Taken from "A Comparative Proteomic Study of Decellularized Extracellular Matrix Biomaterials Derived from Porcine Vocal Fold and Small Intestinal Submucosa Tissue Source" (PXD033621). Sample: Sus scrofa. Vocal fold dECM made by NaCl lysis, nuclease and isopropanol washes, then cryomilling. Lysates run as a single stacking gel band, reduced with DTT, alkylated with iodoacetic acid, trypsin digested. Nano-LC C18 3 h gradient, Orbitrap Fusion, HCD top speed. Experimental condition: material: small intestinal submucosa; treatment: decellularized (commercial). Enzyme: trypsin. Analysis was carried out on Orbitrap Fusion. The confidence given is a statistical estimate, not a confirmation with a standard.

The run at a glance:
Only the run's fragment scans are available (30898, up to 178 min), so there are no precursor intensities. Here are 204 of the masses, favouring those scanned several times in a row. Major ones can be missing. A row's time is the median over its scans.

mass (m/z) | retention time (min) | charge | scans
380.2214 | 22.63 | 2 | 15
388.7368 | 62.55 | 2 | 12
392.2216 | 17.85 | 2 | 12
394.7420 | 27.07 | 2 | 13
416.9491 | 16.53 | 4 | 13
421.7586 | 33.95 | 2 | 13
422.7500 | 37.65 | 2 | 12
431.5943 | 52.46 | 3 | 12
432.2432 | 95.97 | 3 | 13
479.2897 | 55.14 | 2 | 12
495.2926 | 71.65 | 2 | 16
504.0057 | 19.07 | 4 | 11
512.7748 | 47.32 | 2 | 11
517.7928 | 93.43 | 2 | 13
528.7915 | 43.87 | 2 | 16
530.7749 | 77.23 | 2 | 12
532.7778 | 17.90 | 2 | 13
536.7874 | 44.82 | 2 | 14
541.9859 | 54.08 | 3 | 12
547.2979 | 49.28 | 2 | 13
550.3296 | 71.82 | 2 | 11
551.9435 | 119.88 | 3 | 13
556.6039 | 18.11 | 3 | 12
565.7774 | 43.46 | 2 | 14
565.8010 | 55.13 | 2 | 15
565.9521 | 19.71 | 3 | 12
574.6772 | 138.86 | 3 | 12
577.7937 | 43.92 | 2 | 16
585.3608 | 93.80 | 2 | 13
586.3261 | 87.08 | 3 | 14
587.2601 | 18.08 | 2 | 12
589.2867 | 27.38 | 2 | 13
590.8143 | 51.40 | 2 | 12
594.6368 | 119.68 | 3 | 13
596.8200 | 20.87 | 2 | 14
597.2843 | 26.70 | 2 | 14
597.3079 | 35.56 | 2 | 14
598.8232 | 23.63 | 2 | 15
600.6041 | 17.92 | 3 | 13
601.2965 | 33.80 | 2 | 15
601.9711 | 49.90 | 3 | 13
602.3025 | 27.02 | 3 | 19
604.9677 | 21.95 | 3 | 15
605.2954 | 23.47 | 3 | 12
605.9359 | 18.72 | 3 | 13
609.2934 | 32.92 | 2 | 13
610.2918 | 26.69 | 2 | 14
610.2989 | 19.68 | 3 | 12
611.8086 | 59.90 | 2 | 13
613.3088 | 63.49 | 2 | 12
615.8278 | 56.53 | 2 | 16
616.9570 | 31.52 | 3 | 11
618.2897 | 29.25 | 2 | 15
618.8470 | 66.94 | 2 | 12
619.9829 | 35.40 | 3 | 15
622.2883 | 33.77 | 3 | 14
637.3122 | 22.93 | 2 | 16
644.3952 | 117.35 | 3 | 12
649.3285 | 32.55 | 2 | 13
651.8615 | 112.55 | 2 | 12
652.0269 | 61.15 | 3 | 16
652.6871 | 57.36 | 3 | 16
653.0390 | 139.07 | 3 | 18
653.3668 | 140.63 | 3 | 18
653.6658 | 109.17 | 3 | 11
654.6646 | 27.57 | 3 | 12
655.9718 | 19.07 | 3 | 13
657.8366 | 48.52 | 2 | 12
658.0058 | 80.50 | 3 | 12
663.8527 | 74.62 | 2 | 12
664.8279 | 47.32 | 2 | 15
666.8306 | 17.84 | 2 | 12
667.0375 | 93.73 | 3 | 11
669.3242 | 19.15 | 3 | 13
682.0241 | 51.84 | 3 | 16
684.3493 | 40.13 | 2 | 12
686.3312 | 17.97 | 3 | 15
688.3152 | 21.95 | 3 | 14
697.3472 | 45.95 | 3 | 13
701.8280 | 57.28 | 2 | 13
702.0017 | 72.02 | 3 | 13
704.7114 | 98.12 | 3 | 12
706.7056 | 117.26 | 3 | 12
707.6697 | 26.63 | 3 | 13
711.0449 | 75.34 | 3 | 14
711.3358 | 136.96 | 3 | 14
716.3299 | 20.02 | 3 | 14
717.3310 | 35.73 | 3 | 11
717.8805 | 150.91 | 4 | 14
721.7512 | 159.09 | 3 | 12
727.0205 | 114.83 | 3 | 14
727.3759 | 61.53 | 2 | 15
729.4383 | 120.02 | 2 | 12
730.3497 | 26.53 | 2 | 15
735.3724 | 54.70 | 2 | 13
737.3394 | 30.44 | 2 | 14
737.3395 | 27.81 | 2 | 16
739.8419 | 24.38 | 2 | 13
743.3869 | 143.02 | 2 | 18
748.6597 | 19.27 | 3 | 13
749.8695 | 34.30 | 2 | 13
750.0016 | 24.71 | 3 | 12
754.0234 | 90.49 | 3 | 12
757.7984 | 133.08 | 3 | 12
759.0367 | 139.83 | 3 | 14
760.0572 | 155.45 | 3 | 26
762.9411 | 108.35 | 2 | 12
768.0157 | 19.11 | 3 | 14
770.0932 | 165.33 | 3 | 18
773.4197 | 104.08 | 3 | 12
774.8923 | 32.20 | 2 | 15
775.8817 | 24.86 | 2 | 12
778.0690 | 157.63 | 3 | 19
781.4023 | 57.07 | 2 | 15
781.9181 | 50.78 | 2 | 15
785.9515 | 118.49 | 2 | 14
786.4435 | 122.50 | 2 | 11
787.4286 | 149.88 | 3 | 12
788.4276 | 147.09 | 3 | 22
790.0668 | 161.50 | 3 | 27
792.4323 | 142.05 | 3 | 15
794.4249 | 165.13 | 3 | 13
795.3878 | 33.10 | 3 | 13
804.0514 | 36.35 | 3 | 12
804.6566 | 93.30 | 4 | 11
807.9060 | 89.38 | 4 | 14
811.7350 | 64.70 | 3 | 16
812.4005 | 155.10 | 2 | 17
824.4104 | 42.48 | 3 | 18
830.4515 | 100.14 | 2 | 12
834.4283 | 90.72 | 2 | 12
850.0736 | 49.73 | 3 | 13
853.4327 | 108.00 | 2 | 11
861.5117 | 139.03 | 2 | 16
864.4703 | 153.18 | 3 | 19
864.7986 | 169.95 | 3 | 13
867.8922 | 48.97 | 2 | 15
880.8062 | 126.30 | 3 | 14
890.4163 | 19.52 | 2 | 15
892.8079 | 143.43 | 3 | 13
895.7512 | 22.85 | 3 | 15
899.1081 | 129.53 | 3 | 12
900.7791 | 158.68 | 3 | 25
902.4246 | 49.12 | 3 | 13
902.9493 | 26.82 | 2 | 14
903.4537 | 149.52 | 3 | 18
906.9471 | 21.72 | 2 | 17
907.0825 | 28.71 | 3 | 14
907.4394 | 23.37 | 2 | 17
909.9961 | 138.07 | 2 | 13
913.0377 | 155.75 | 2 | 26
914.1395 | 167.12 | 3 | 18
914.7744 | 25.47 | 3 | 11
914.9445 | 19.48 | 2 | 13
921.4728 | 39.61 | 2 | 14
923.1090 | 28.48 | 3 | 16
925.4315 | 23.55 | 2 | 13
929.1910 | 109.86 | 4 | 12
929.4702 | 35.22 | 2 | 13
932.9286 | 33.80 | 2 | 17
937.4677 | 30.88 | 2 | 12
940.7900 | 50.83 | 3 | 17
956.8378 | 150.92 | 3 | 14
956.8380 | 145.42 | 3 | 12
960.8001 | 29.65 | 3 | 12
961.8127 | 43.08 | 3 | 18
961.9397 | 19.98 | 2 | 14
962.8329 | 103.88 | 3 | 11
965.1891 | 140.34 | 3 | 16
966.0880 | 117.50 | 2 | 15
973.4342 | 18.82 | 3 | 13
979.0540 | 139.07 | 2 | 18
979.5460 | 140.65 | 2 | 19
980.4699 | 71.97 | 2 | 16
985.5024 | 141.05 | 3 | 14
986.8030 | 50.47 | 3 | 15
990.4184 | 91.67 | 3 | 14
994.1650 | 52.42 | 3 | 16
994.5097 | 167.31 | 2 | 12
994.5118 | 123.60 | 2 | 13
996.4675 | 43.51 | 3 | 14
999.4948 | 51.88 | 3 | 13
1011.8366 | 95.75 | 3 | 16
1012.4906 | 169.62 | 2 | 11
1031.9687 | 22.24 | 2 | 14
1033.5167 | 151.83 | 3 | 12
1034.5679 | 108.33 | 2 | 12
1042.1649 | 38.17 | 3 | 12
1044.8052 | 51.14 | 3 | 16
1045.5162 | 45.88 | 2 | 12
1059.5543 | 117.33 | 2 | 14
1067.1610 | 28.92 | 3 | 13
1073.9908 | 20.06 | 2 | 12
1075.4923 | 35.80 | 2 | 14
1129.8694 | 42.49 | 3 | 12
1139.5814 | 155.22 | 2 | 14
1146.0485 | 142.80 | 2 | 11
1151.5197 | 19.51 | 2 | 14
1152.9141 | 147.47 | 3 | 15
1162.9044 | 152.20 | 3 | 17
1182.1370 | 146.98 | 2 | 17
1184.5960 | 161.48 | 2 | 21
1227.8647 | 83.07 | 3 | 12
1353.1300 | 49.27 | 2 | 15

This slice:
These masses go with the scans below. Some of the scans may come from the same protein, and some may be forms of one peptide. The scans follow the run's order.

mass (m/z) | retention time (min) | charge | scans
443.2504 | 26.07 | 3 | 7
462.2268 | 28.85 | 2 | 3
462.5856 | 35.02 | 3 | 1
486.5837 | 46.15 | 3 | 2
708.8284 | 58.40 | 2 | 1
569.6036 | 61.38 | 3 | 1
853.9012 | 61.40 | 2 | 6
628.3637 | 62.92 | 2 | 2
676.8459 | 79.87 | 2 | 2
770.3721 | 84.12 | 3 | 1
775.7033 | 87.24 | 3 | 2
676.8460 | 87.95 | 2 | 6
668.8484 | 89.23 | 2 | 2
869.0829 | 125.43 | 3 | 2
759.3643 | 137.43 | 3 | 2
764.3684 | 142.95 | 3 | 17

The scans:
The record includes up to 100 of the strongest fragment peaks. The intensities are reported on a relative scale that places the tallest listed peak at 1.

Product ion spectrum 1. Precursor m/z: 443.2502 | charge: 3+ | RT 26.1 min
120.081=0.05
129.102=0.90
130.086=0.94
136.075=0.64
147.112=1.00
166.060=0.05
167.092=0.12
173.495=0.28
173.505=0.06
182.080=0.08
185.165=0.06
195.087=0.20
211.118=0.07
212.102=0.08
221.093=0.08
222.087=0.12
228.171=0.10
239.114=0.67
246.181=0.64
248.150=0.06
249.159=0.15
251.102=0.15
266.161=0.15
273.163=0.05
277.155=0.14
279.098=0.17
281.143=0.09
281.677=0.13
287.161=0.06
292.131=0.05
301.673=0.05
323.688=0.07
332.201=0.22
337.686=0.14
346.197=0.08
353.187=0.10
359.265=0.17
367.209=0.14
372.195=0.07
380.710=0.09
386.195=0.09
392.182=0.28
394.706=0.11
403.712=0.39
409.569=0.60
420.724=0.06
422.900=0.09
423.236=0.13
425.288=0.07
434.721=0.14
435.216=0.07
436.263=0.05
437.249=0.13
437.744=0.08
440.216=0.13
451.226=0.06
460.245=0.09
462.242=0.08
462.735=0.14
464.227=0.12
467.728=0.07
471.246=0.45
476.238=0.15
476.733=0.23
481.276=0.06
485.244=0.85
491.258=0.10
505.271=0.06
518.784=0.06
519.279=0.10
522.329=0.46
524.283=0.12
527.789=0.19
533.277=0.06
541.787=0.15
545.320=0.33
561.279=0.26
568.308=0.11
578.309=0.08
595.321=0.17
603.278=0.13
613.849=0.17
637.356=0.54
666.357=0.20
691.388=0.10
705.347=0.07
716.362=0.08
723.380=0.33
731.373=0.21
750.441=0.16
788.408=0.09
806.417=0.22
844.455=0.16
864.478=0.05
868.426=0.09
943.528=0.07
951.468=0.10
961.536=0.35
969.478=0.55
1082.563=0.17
Explained peaks: y1 at 147.112; y1-NH3 at 130.086; y1-H2O at 129.102; b8++ at 485.244; b2 at 239.114; immonium Y at 136.075; y2 at 246.181; y10+++ at 409.569; b8 at 969.478; y5 at 637.356; y4 at 522.329; b7++ at 403.712; y8 at 961.536; y9++ at 545.320; LDY internal at 392.182; b5-NH3 at 561.279; b8-NH3++ at 476.733; b7 at 806.417; DY internal at 279.098; b9 at 1082.563; y10++ at 613.849; y3 at 359.265; y6 at 750.441; YI-CO internal at 249.159; b8-H2O++ at 476.238; DY-CO internal at 251.102; b9++ at 541.787; HK internal at 266.161; b6-NH3++ at 337.686; b3 at 367.209; YI internal at 277.155; parent-H2O+++ at 437.249; PNLDY internal at 603.278; PNLD internal at 440.216; b7-H2O++ at 394.706; b6 at 691.388; b8-H2O at 951.468; y2-H2O at 228.171; b7-H2O at 788.408; b5-NH3++ at 281.143; b5 at 578.309; PN internal at 212.102; PNLDYI internal at 716.362; b6++ at 346.197; y8-H2O at 943.528; a2 at 211.118; b9-NH3++ at 533.277; y8++ at 481.276; y7 at 864.478
Leading candidate: THKPNLDYIVK
Estimated confidence: confident, 99%

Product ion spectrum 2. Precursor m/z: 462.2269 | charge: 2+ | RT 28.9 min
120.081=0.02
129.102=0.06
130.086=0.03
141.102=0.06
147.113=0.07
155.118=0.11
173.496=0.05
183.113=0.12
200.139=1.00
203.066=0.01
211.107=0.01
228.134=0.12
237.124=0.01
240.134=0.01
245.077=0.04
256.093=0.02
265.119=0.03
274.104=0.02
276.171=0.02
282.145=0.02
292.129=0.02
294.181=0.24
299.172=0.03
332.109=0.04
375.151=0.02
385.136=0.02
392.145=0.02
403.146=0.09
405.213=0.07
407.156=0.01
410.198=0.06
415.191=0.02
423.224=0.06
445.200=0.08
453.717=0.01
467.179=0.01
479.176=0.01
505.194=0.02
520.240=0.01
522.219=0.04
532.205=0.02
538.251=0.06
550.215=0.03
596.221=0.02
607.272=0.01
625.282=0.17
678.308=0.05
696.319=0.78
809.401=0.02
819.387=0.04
Explained peaks: a2 at 200.139; y6 at 696.319; y2 at 294.181; y5 at 625.282; b2 at 228.134; ASDE internal at 403.146; y1 at 147.113; y3-H2O at 405.213; y4 at 538.251; y3 at 423.224; y1-H2O at 129.102; y6-H2O at 678.308; SDE internal at 332.109; DE internal at 245.077; b3 at 299.172; y1-NH3 at 130.086; ASD internal at 274.104; b3-NH3 at 282.145; y2-H2O at 276.171; DEF internal at 392.145; ASD-H2O internal at 256.093; immonium F at 120.081; y7 at 809.401; SDEF internal at 479.176; parent-NH3++ at 453.717; y4-H2O at 520.240; b2-NH3 at 211.107; SD internal at 203.066; y5-H2O at 607.272
Leading candidate: NIASDEFK
Estimated confidence: confident, 99%

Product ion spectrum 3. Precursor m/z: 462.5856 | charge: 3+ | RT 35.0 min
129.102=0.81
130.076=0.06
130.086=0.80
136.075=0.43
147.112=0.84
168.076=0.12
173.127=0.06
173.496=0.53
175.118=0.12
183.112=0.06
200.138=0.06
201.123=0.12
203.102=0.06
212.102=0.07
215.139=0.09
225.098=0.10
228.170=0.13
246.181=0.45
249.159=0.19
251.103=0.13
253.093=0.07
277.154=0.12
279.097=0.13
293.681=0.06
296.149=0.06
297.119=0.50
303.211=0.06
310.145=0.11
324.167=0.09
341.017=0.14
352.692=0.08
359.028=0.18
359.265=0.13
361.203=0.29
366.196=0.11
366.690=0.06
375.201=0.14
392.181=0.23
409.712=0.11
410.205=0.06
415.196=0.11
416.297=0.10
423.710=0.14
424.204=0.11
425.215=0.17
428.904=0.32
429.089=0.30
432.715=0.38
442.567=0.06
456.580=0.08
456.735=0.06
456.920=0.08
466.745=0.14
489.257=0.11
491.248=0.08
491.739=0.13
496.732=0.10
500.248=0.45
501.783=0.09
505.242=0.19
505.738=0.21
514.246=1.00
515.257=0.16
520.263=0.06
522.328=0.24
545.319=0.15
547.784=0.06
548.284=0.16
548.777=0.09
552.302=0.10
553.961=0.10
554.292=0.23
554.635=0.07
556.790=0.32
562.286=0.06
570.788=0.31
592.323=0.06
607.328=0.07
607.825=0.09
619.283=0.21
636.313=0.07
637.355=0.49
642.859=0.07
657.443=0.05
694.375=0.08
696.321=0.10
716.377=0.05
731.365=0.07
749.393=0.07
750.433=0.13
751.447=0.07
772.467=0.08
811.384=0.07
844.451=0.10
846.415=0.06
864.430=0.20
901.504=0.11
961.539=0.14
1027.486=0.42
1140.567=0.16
Explained peaks: nothing assigned
Leading candidate: not identified

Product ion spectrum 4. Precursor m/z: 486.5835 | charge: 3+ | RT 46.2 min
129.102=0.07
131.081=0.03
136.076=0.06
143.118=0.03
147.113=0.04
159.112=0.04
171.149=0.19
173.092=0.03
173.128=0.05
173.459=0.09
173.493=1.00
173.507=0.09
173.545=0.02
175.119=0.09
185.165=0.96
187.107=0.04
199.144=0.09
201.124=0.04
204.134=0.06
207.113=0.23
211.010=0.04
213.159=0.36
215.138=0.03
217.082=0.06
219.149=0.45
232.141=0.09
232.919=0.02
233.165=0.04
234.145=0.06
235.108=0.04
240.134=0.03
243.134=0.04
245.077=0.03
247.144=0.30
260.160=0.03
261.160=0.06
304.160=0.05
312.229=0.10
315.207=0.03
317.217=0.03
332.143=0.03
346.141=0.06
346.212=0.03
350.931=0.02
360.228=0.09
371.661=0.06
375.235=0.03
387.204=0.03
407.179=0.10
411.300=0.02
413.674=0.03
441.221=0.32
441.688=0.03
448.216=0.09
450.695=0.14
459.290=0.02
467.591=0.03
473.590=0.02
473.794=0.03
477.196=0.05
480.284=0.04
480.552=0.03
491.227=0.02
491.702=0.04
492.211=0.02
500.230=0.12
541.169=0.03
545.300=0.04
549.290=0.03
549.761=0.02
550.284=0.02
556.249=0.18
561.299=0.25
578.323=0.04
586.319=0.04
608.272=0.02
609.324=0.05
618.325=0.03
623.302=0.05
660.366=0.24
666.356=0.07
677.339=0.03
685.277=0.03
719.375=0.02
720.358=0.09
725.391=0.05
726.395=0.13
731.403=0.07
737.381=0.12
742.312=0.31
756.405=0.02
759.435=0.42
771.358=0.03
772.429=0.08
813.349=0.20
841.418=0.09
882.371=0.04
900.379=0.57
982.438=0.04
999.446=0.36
Explained peaks: a2 at 185.165; y8 at 900.379; b2 at 213.159; y9 at 999.446; y3 at 441.221; y6 at 742.312; y7 at 813.349; y4 at 556.249; y8++ at 450.695; y9++ at 500.230; y7++ at 407.179; y1 at 175.119; b3 at 360.228; y6++ at 371.661; y11++ at 623.302; y2 at 304.160; y8-H2O at 882.371; FVV internal at 346.212; y8-H2O++ at 441.688; y10++ at 549.761; y9-H2O++ at 491.227; b4 at 459.290
Leading candidate: VIFVVSAGEN[+0.9840]HER
Estimated confidence: confident, 99%

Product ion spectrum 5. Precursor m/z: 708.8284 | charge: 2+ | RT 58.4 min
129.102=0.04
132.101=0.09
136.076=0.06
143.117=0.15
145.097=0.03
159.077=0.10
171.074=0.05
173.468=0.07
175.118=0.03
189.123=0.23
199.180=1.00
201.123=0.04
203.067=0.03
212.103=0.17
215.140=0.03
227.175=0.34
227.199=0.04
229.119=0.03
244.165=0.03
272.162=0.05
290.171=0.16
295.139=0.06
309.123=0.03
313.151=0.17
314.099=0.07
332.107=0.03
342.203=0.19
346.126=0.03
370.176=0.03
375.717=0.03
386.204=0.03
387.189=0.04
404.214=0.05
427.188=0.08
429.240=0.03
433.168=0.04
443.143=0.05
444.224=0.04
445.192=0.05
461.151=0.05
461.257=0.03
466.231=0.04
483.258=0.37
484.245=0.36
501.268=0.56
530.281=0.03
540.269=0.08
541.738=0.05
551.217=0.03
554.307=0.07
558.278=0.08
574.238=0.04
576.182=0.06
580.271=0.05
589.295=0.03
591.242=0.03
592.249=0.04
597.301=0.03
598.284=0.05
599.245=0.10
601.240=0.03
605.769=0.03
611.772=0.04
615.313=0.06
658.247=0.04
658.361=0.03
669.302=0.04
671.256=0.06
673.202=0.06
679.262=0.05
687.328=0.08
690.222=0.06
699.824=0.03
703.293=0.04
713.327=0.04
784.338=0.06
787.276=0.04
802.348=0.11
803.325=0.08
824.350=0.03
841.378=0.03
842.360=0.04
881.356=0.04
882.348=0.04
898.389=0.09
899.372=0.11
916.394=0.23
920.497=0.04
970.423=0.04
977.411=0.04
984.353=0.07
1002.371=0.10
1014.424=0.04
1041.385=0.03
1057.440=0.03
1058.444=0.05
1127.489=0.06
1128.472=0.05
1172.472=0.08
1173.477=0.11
Explained peaks: a2 at 199.180; y5 at 501.268; y5-H2O at 483.258; y5-NH3 at 484.245; b2 at 227.175; b8 at 916.394; y2 at 189.123; b3 at 342.203; NP internal at 212.103; PNT internal at 313.151; y3 at 290.171; b7 at 802.348; b8-NH3 at 899.372; y11-H2O iso1 at 1173.477; TG internal at 159.077; y1 at 132.101; b8-H2O at 898.389; b5 at 558.278; y11-H2O at 1172.472; b5-H2O at 540.269; b6 at 687.328; DSE-H2O internal at 314.099; b7-H2O at 784.338; y6 at 615.313; PNT-H2O internal at 295.139; b10 at 1127.489; y3-H2O at 272.162; DSEE internal at 461.151; y4 at 404.214; y6-NH3 at 598.284; y10-NH3 at 1058.444; IDSE internal at 445.192; b6-H2O at 669.302; y9-H2O at 970.423; y4-NH3 at 387.189; y8-NH3 at 842.360; ID-CO internal at 201.123; b4 at 429.240; a5 at 530.281; DS internal at 203.067; SEE internal at 346.126; y10-H2O at 1057.440; y8-H2O at 841.378; DSE internal at 332.107; y4-H2O at 386.204; parent-H2O++ at 699.824; PNTG internal at 370.176; y6-H2O at 597.301; ID internal at 229.119
Leading candidate: LIDSEEDNPNTGL
Estimated confidence: confident, 99%

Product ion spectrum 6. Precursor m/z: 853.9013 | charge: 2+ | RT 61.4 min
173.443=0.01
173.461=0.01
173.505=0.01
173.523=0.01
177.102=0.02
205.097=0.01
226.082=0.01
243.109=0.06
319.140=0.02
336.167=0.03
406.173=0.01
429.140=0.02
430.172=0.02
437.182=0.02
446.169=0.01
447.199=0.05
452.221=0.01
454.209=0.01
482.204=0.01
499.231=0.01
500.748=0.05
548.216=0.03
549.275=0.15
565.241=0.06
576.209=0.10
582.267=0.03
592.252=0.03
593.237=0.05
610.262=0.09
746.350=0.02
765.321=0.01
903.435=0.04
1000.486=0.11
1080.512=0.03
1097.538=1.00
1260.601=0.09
Explained peaks: y10 at 1097.538; y10++ at 549.275; y9 at 1000.486; b5 at 610.262; y11 at 1260.601; NQ internal at 243.109; y9++ at 500.748; b5-NH3 at 593.237; b4 at 447.199; y8 at 903.435; a5 at 582.267; y10-NH3 at 1080.512; y5 at 592.252; a2 at 177.102; b3 at 319.140; b4-NH3 at 430.172; b2 at 205.097; NQY internal at 406.173; y8++ at 452.221
Leading candidate: GFNQYPPPTLANAC[+58.0055]R
Estimated confidence: confident, 99%

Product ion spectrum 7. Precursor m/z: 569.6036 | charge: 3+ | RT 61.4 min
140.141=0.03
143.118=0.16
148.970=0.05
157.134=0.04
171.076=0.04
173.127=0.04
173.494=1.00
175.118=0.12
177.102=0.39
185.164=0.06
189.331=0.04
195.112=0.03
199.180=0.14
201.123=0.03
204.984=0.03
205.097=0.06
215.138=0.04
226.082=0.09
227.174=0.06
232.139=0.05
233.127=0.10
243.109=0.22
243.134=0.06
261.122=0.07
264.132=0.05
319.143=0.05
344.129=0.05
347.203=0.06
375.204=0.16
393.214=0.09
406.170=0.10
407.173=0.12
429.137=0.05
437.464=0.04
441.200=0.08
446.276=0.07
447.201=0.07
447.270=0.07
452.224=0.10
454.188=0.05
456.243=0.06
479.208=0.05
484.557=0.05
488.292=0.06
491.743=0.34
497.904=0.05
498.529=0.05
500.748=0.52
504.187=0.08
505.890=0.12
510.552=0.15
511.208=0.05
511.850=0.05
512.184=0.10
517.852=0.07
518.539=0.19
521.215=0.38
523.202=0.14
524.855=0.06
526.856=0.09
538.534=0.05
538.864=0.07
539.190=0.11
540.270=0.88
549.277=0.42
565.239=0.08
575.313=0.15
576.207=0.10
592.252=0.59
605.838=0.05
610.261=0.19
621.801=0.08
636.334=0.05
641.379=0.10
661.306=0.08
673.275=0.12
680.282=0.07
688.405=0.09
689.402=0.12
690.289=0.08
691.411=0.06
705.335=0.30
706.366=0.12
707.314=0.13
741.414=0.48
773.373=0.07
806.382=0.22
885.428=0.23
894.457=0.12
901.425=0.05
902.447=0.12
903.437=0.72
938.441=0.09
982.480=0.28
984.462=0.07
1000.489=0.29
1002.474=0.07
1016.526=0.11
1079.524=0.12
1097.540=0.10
The same neutral mass as scan 6, in a different charge state and at about the same time. Recurring here: scan 6's b5, y5, y8, y8++, y9, y9++, y10 and y10++.
Explained peaks: y10-H2O++ at 540.270; y8 at 903.437; y5 at 592.252; y9++ at 500.748; y10++ at 549.277; a2 at 177.102; y4 at 521.215; y9-H2O++ at 491.743; y6 at 705.335; y9 at 1000.489; y9-H2O at 982.480; y8-H2O at 885.428; NQ internal at 243.109; y7 at 806.382; b5 at 610.261; b6 at 707.314; y3 at 407.173; y10-H2O at 1079.524; y1 at 175.118; y10 at 1097.540; y8++ at 452.224; YP-CO internal at 233.127; NQY internal at 406.170; PPPT internal at 393.214; b6-NH3 at 690.289; y4-NH3 at 504.187; y11-H2O++ at 621.801; b9-H2O at 984.462; b4 at 447.201; b9 at 1002.474; YP internal at 261.122; b2 at 205.097; b8 at 901.425; b3 at 319.143; TL internal at 215.138; PP internal at 195.112
Leading candidate: GFNQYPPPTLANAC[+58.0055]R
Estimated confidence: confident, 99%

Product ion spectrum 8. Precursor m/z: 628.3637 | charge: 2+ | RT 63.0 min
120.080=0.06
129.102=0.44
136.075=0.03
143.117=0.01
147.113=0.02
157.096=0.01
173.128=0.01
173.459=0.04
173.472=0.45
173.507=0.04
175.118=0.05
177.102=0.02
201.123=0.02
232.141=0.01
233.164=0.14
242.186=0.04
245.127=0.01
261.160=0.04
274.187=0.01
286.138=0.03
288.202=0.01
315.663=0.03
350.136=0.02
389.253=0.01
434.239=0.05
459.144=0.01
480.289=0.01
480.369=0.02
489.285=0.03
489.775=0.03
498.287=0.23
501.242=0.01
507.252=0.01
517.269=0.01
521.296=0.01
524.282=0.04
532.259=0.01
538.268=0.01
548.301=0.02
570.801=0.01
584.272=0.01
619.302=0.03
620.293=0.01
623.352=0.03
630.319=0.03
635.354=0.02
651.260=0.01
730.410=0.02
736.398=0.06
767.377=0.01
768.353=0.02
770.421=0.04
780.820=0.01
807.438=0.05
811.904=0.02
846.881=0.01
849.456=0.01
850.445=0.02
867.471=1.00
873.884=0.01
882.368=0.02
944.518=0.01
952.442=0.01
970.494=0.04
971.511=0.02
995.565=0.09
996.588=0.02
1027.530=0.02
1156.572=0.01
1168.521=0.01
Explained peaks: y7 at 867.471; y8++ at 498.287; a2 at 233.164; y8 at 995.565; immonium F at 120.080; y1 at 175.118; y7++ at 434.239; LK internal at 242.186; b2 at 261.160; y4 at 524.282; y6 at 770.421; immonium Y at 136.075; y5 at 623.352; y8-H2O++ at 489.285; y8-NH3++ at 489.775; y7-NH3 at 850.445; PF internal at 245.127; y7-H2O at 849.456; y2 at 274.187; y4-NH3 at 507.252; b3 at 389.253
Leading candidate: FLKPFVYSVR
Estimated confidence: confident, 99%

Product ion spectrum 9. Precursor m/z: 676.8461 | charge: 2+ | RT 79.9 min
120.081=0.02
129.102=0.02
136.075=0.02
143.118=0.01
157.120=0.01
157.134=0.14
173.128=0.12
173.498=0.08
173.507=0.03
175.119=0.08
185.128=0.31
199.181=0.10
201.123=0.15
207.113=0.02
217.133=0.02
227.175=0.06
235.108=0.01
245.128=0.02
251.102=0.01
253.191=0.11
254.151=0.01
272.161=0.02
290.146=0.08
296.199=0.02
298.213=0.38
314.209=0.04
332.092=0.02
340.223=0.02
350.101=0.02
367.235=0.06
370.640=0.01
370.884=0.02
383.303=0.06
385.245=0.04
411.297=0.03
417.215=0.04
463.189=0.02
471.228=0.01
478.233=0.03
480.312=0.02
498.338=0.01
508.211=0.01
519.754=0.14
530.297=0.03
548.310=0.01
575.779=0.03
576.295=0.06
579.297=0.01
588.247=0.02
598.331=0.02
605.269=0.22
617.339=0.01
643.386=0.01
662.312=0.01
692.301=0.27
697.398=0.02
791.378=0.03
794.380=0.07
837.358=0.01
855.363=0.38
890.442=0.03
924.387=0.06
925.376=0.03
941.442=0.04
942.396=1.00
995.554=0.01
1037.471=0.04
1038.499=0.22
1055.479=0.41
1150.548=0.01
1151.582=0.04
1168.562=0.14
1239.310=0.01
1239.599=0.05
Explained peaks: y7 at 942.396; y8 at 1055.479; y6 at 855.363; b3 at 298.213; b2 at 185.128; y5 at 692.301; y4 at 605.269; LS internal at 201.123; y9 at 1168.562; a2 at 157.134; LS-CO internal at 173.128; LL-CO internal at 199.181; y2 at 290.146; y1 at 175.119; LL internal at 227.175; a4 at 383.303; y7-H2O at 924.387; y10 at 1239.599; LLS internal at 314.209; ALLS internal at 385.245; y8-H2O at 1037.471; y9-H2O++ at 575.779; y7-NH3 at 925.376; b4 at 411.297; y4-NH3 at 588.247; LLS-H2O internal at 296.199; y7-NH3++ at 463.189; immonium Y at 136.075; y6-H2O at 837.358; y9-H2O at 1150.548; y3 at 508.211; SY internal at 251.102; b6-H2O at 643.386
Leading candidate: IALLSYSPW[+31.9898]DR
Estimated confidence: fairly confident, 90%

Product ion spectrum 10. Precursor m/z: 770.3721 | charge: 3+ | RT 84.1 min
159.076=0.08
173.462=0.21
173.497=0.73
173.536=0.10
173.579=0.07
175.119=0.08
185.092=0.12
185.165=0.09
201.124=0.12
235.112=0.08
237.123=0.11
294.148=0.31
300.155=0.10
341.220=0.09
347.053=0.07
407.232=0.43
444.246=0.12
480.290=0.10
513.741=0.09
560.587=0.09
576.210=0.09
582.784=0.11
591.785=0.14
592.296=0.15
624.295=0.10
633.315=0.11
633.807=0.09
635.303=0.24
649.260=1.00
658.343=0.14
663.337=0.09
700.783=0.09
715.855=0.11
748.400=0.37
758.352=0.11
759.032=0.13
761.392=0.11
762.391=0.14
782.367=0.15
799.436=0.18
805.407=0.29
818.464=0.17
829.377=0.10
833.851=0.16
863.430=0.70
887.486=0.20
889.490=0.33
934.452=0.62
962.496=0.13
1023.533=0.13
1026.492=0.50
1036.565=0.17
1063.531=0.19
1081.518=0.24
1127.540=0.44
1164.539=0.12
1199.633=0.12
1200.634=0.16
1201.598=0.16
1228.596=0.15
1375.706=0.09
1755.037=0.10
Explained peaks: y7 at 863.430; b8 at 934.452; y8 at 1026.492; y9 at 1127.540; y3 at 407.232; y6 at 748.400; y2 at 294.148; b7 at 805.407; b9 at 1081.518; y7-CH4SO at 799.436; y10 at 1228.596; b10++ at 591.785; b6 at 658.343; y8-CH4SO at 962.496; b10-H2O++ at 582.784; b3 at 300.155; b14-H2O++ at 829.377; QVL internal at 341.220; a2 at 159.076
Leading candidate: DAIKTEFEFTTYDNQVLM[+15.9949]K
Estimated confidence: confident, 99%

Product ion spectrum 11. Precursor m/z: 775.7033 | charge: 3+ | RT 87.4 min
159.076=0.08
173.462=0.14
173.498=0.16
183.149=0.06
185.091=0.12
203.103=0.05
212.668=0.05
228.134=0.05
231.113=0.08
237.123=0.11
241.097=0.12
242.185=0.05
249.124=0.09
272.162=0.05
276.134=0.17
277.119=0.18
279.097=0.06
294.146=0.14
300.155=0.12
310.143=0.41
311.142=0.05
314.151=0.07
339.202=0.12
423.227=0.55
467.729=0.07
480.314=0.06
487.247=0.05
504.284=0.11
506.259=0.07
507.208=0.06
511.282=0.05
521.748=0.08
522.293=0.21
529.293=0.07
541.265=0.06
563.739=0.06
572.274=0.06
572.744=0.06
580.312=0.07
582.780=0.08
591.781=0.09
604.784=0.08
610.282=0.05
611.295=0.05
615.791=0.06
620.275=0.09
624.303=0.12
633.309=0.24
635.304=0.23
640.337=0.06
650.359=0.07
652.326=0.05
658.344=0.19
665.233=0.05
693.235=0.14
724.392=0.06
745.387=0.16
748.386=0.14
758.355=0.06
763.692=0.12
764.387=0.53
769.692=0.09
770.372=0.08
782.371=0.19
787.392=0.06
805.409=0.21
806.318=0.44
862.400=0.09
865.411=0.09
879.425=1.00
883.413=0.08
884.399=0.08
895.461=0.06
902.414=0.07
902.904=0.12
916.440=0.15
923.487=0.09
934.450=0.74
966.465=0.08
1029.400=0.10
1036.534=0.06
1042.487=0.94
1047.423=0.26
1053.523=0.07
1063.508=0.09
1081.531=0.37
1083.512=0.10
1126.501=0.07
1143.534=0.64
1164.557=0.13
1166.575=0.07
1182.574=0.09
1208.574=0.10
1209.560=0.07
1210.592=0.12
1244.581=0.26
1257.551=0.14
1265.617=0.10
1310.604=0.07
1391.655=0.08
Against scan 10, the neutral mass is about 15.99 Da heavier. Shared peaks include scan 10's b3, b6, b7, b8, b9 and b10++. Moved by the same mass: scan 10's y2 to 310.143, y3 to 423.227, y6 to 764.387, y7 to 879.425, y8 to 1042.487.
Explained peaks: y7 at 879.425; y8 at 1042.487; b8 at 934.450; y9 at 1143.534; y3 at 423.227; y6 at 764.387; y2 at 310.143; b9 at 1081.531; y10 at 1244.581; b11-H2O++ at 633.309; y4 at 522.293; b7 at 805.409; b6 at 658.344; EF internal at 277.119; b8-H2O at 916.440; b10-H2O at 1164.557; TT-H2O internal at 185.091; b3 at 300.155; y4-H2O at 504.284; b11-H2O at 1265.617; parent-H2O+++ at 769.692; b10 at 1182.574; FT internal at 249.124; b10++ at 591.781; b9-H2O at 1063.508; y7-NH3 at 862.400; y11 at 1391.655; y8++ at 521.748; b10-H2O++ at 582.780; FT-H2O internal at 231.113; a2 at 159.076; b15++ at 902.414; KTEF internal at 506.259; a9 at 1053.523; y9-NH3 at 1126.501; y5 at 650.359; b5 at 529.293; b8++ at 467.729; b9++ at 541.265; TEFE internal at 507.208; YD internal at 279.097; y9++ at 572.274; b7-H2O at 787.392; b6-H2O at 640.337; QV internal at 228.134; a3 at 272.162; b5-H2O at 511.282; TT internal at 203.103; IK internal at 242.185
Leading candidate: DAIKTEFEFTTYDNQVLM[+31.9898]K
Estimated confidence: fairly confident, 90%

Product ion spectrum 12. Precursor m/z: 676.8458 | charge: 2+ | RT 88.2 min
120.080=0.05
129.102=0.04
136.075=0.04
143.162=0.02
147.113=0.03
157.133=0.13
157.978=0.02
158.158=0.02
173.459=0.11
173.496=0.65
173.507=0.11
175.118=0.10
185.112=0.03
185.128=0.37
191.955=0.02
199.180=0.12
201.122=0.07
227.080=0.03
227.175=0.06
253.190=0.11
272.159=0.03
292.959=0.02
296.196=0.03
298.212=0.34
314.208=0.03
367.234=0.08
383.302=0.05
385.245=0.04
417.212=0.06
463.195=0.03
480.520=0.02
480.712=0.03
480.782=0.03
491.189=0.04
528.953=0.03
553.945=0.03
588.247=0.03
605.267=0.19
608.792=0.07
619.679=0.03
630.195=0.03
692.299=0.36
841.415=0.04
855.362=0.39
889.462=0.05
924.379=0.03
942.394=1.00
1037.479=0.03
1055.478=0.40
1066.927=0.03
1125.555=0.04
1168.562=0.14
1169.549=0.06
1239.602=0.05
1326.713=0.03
The same precursor as scan 9, but 8 min later. The peaks in common include scan 9's y1, y4, y5, y6, y7, y8, y9 and y10.
Explained peaks: y7 at 942.394; y8 at 1055.478; y6 at 855.362; b2 at 185.128; y5 at 692.299; b3 at 298.212; y4 at 605.267; y9 at 1168.562; a2 at 157.133; LL-CO internal at 199.180; y1 at 175.118; LS internal at 201.122; LL internal at 227.175; y10 at 1239.602; y3-NH3 at 491.189; immonium Y at 136.075; ALLS internal at 385.245; y7-H2O at 924.379; LLS internal at 314.208; LLS-H2O internal at 296.196
Leading candidate: IALLSYSPW[+31.9898]DR
Estimated confidence: fairly confident, 85%

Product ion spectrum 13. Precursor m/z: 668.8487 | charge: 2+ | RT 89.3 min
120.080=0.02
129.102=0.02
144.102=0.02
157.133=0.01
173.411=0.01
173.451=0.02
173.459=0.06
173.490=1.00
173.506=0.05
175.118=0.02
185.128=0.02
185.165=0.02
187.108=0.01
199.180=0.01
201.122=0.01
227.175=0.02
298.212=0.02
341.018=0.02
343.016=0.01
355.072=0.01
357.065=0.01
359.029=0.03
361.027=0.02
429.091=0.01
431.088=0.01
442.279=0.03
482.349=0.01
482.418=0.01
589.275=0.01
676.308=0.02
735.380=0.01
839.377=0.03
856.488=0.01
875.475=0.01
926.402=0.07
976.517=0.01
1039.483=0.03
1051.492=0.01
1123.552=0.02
Explained peaks: y7 at 926.402; y8 at 1039.483; y6 at 839.377; b2 at 185.128; b3 at 298.212; y5 at 676.308; y1 at 175.118; y4 at 589.275; a2 at 157.133
Leading candidate: IALLSYSPW[+15.9949]DR
Estimated confidence: doubtful, 20%
Other contenders: IALLSYSP[+15.9949]WDR, doubtful, 15%
The peaks do not settle the modification site.

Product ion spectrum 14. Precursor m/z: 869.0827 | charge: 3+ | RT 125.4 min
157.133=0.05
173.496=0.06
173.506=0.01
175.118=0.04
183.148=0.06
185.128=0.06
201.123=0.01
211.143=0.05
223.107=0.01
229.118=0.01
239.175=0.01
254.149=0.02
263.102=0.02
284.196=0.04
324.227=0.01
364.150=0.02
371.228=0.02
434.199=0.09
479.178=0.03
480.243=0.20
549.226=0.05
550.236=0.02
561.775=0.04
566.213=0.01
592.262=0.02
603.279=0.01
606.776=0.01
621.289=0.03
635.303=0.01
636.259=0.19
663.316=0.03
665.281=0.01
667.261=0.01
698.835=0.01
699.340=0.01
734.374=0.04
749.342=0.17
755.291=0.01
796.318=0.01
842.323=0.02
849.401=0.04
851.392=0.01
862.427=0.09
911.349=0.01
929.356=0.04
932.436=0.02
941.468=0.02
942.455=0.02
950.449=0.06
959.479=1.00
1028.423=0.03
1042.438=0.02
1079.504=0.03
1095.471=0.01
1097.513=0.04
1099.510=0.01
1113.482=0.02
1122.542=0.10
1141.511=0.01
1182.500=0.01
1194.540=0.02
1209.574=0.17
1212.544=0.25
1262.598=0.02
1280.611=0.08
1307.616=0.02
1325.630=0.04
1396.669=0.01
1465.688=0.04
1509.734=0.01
Explained peaks: y9 at 959.479; b11 at 1212.544; y9++ at 480.243; y6 at 636.259; y11 at 1209.574; y7 at 749.342; y10 at 1122.542; y4 at 434.199; y8 at 862.427; y12 at 1280.611; PL-CO internal at 183.148; b9 at 950.449; b2 at 185.128; PL internal at 211.143; y5 at 549.226; a2 at 157.133; b8 at 849.401; b14-H2O at 1465.688; b7 at 734.374; b12 at 1325.630; b10 at 1097.513; b3 at 284.196; y10++ at 561.775; y1 at 175.118; b10-H2O at 1079.504; SM[+31.9898]LD internal at 479.178; b6 at 621.289; b11-H2O at 1194.540; y9-H2O at 941.468; y9-NH3 at 942.455; b9-H2O at 932.436; y12-H2O at 1262.598; DTF internal at 364.150; b12-H2O at 1307.616; FD internal at 263.102; b4 at 371.228; IS internal at 201.123; PLI internal at 324.227; b6-H2O at 603.279; b13 at 1396.669; LD internal at 229.118
Leading candidate: ALVSSM[+31.9898]LDTFDIASYPLISDSGDR
Estimated confidence: fairly confident, 90%

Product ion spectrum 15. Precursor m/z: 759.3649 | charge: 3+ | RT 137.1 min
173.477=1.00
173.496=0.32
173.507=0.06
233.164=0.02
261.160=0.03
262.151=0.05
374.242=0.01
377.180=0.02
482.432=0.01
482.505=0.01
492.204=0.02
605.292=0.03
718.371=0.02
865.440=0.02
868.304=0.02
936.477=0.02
Explained peaks: y2 at 262.151; b2 at 261.160; y5 at 605.292; a2 at 233.164; y7 at 865.440; y8 at 936.477; y4 at 492.204; y3 at 377.180; y6 at 718.371; b3 at 374.242
Leading candidate: IFLPEDTYM[+15.9949]DVAFLLDN[+0.9840]SR
Estimated confidence: tentative, 60%
Other contenders: IFLP[+15.9949]EDTYMDVAFLLDN[+0.9840]SR, doubtful, 30%
The peaks do not settle the modification site.

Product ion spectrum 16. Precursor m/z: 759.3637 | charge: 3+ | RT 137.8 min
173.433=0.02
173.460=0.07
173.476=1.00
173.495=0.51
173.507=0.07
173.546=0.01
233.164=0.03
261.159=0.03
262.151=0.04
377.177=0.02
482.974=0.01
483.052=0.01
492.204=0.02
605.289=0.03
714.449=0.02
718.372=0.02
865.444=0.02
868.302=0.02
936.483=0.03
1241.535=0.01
Explained peaks: y2 at 262.151; y8 at 936.483; b2 at 261.159; y5 at 605.289; a2 at 233.164; y7 at 865.444; y6 at 718.372; y3 at 377.177; y4 at 492.204; b10 at 1241.535
Leading candidate: IFLPEDTYM[+15.9949]DVAFLLDN[+0.9840]SR
Estimated confidence: tentative, 60%
Other contenders: IFLP[+15.9949]EDTYMDVAFLLDN[+0.9840]SR, doubtful, 30%
The peaks do not settle the modification site.

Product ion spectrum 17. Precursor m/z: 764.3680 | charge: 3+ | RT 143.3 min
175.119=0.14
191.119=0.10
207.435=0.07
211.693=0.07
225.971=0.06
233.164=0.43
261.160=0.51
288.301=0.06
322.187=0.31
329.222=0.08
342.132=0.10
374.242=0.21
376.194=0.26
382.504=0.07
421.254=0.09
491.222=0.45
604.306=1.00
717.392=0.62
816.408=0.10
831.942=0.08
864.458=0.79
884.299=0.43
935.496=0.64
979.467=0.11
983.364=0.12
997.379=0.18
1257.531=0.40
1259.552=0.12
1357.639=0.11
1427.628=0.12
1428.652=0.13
Explained peaks: nothing assigned
Leading candidate: not identified

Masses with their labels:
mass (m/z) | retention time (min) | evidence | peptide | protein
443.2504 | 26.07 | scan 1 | THKPNLDYIVK | COL6A5
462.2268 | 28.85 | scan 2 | NIASDEFK | COL6A5
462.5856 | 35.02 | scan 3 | unknown | -
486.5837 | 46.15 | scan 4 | VIFVVSAGEN[+0.9840]HER | COL6A5
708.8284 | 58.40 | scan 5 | LIDSEEDNPNTGL | COL6A5
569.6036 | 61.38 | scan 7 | GFNQYPPPTLANAC[+58.0055]R | COL6A5
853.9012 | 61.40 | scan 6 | GFNQYPPPTLANAC[+58.0055]R | COL6A5
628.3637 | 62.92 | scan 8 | FLKPFVYSVR | COL6A5
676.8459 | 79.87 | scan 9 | IALLSYSPW[+31.9898]DR | COL6A5
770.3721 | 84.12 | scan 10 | DAIKTEFEFTTYDNQVLM[+15.9949]K | COL6A5
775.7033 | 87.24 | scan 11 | DAIKTEFEFTTYDNQVLM[+31.9898]K | COL6A5
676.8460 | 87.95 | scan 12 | IALLSYSPW[+31.9898]DR | COL6A5
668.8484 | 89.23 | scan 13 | IALLSYSPW[+15.9949]DR (only a guess) | COL6A5, if the peptide is right
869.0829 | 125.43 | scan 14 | ALVSSM[+31.9898]LDTFDIASYPLISDSGDR | COL6A5
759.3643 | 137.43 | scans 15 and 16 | IFLPEDTYM[+15.9949]DVAFLLDN[+0.9840]SR (site uncertain) | COL6A5
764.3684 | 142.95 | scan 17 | unknown | -

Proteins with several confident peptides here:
- Scans 1, 2, 4, 5, 6, 7, 8, 9, 10, 11, 12, 14, 15 and 16: 10 peptides of Collagen alpha-5(VI) chain (COL6A5, A0A8D1H7U8). These scans cover residues 1948-1974, 1978-2012, 2016-2034, 2073-2085, 2134-2154 and 2156-2183 of its 2593 residues. Scan 13 may belong here too.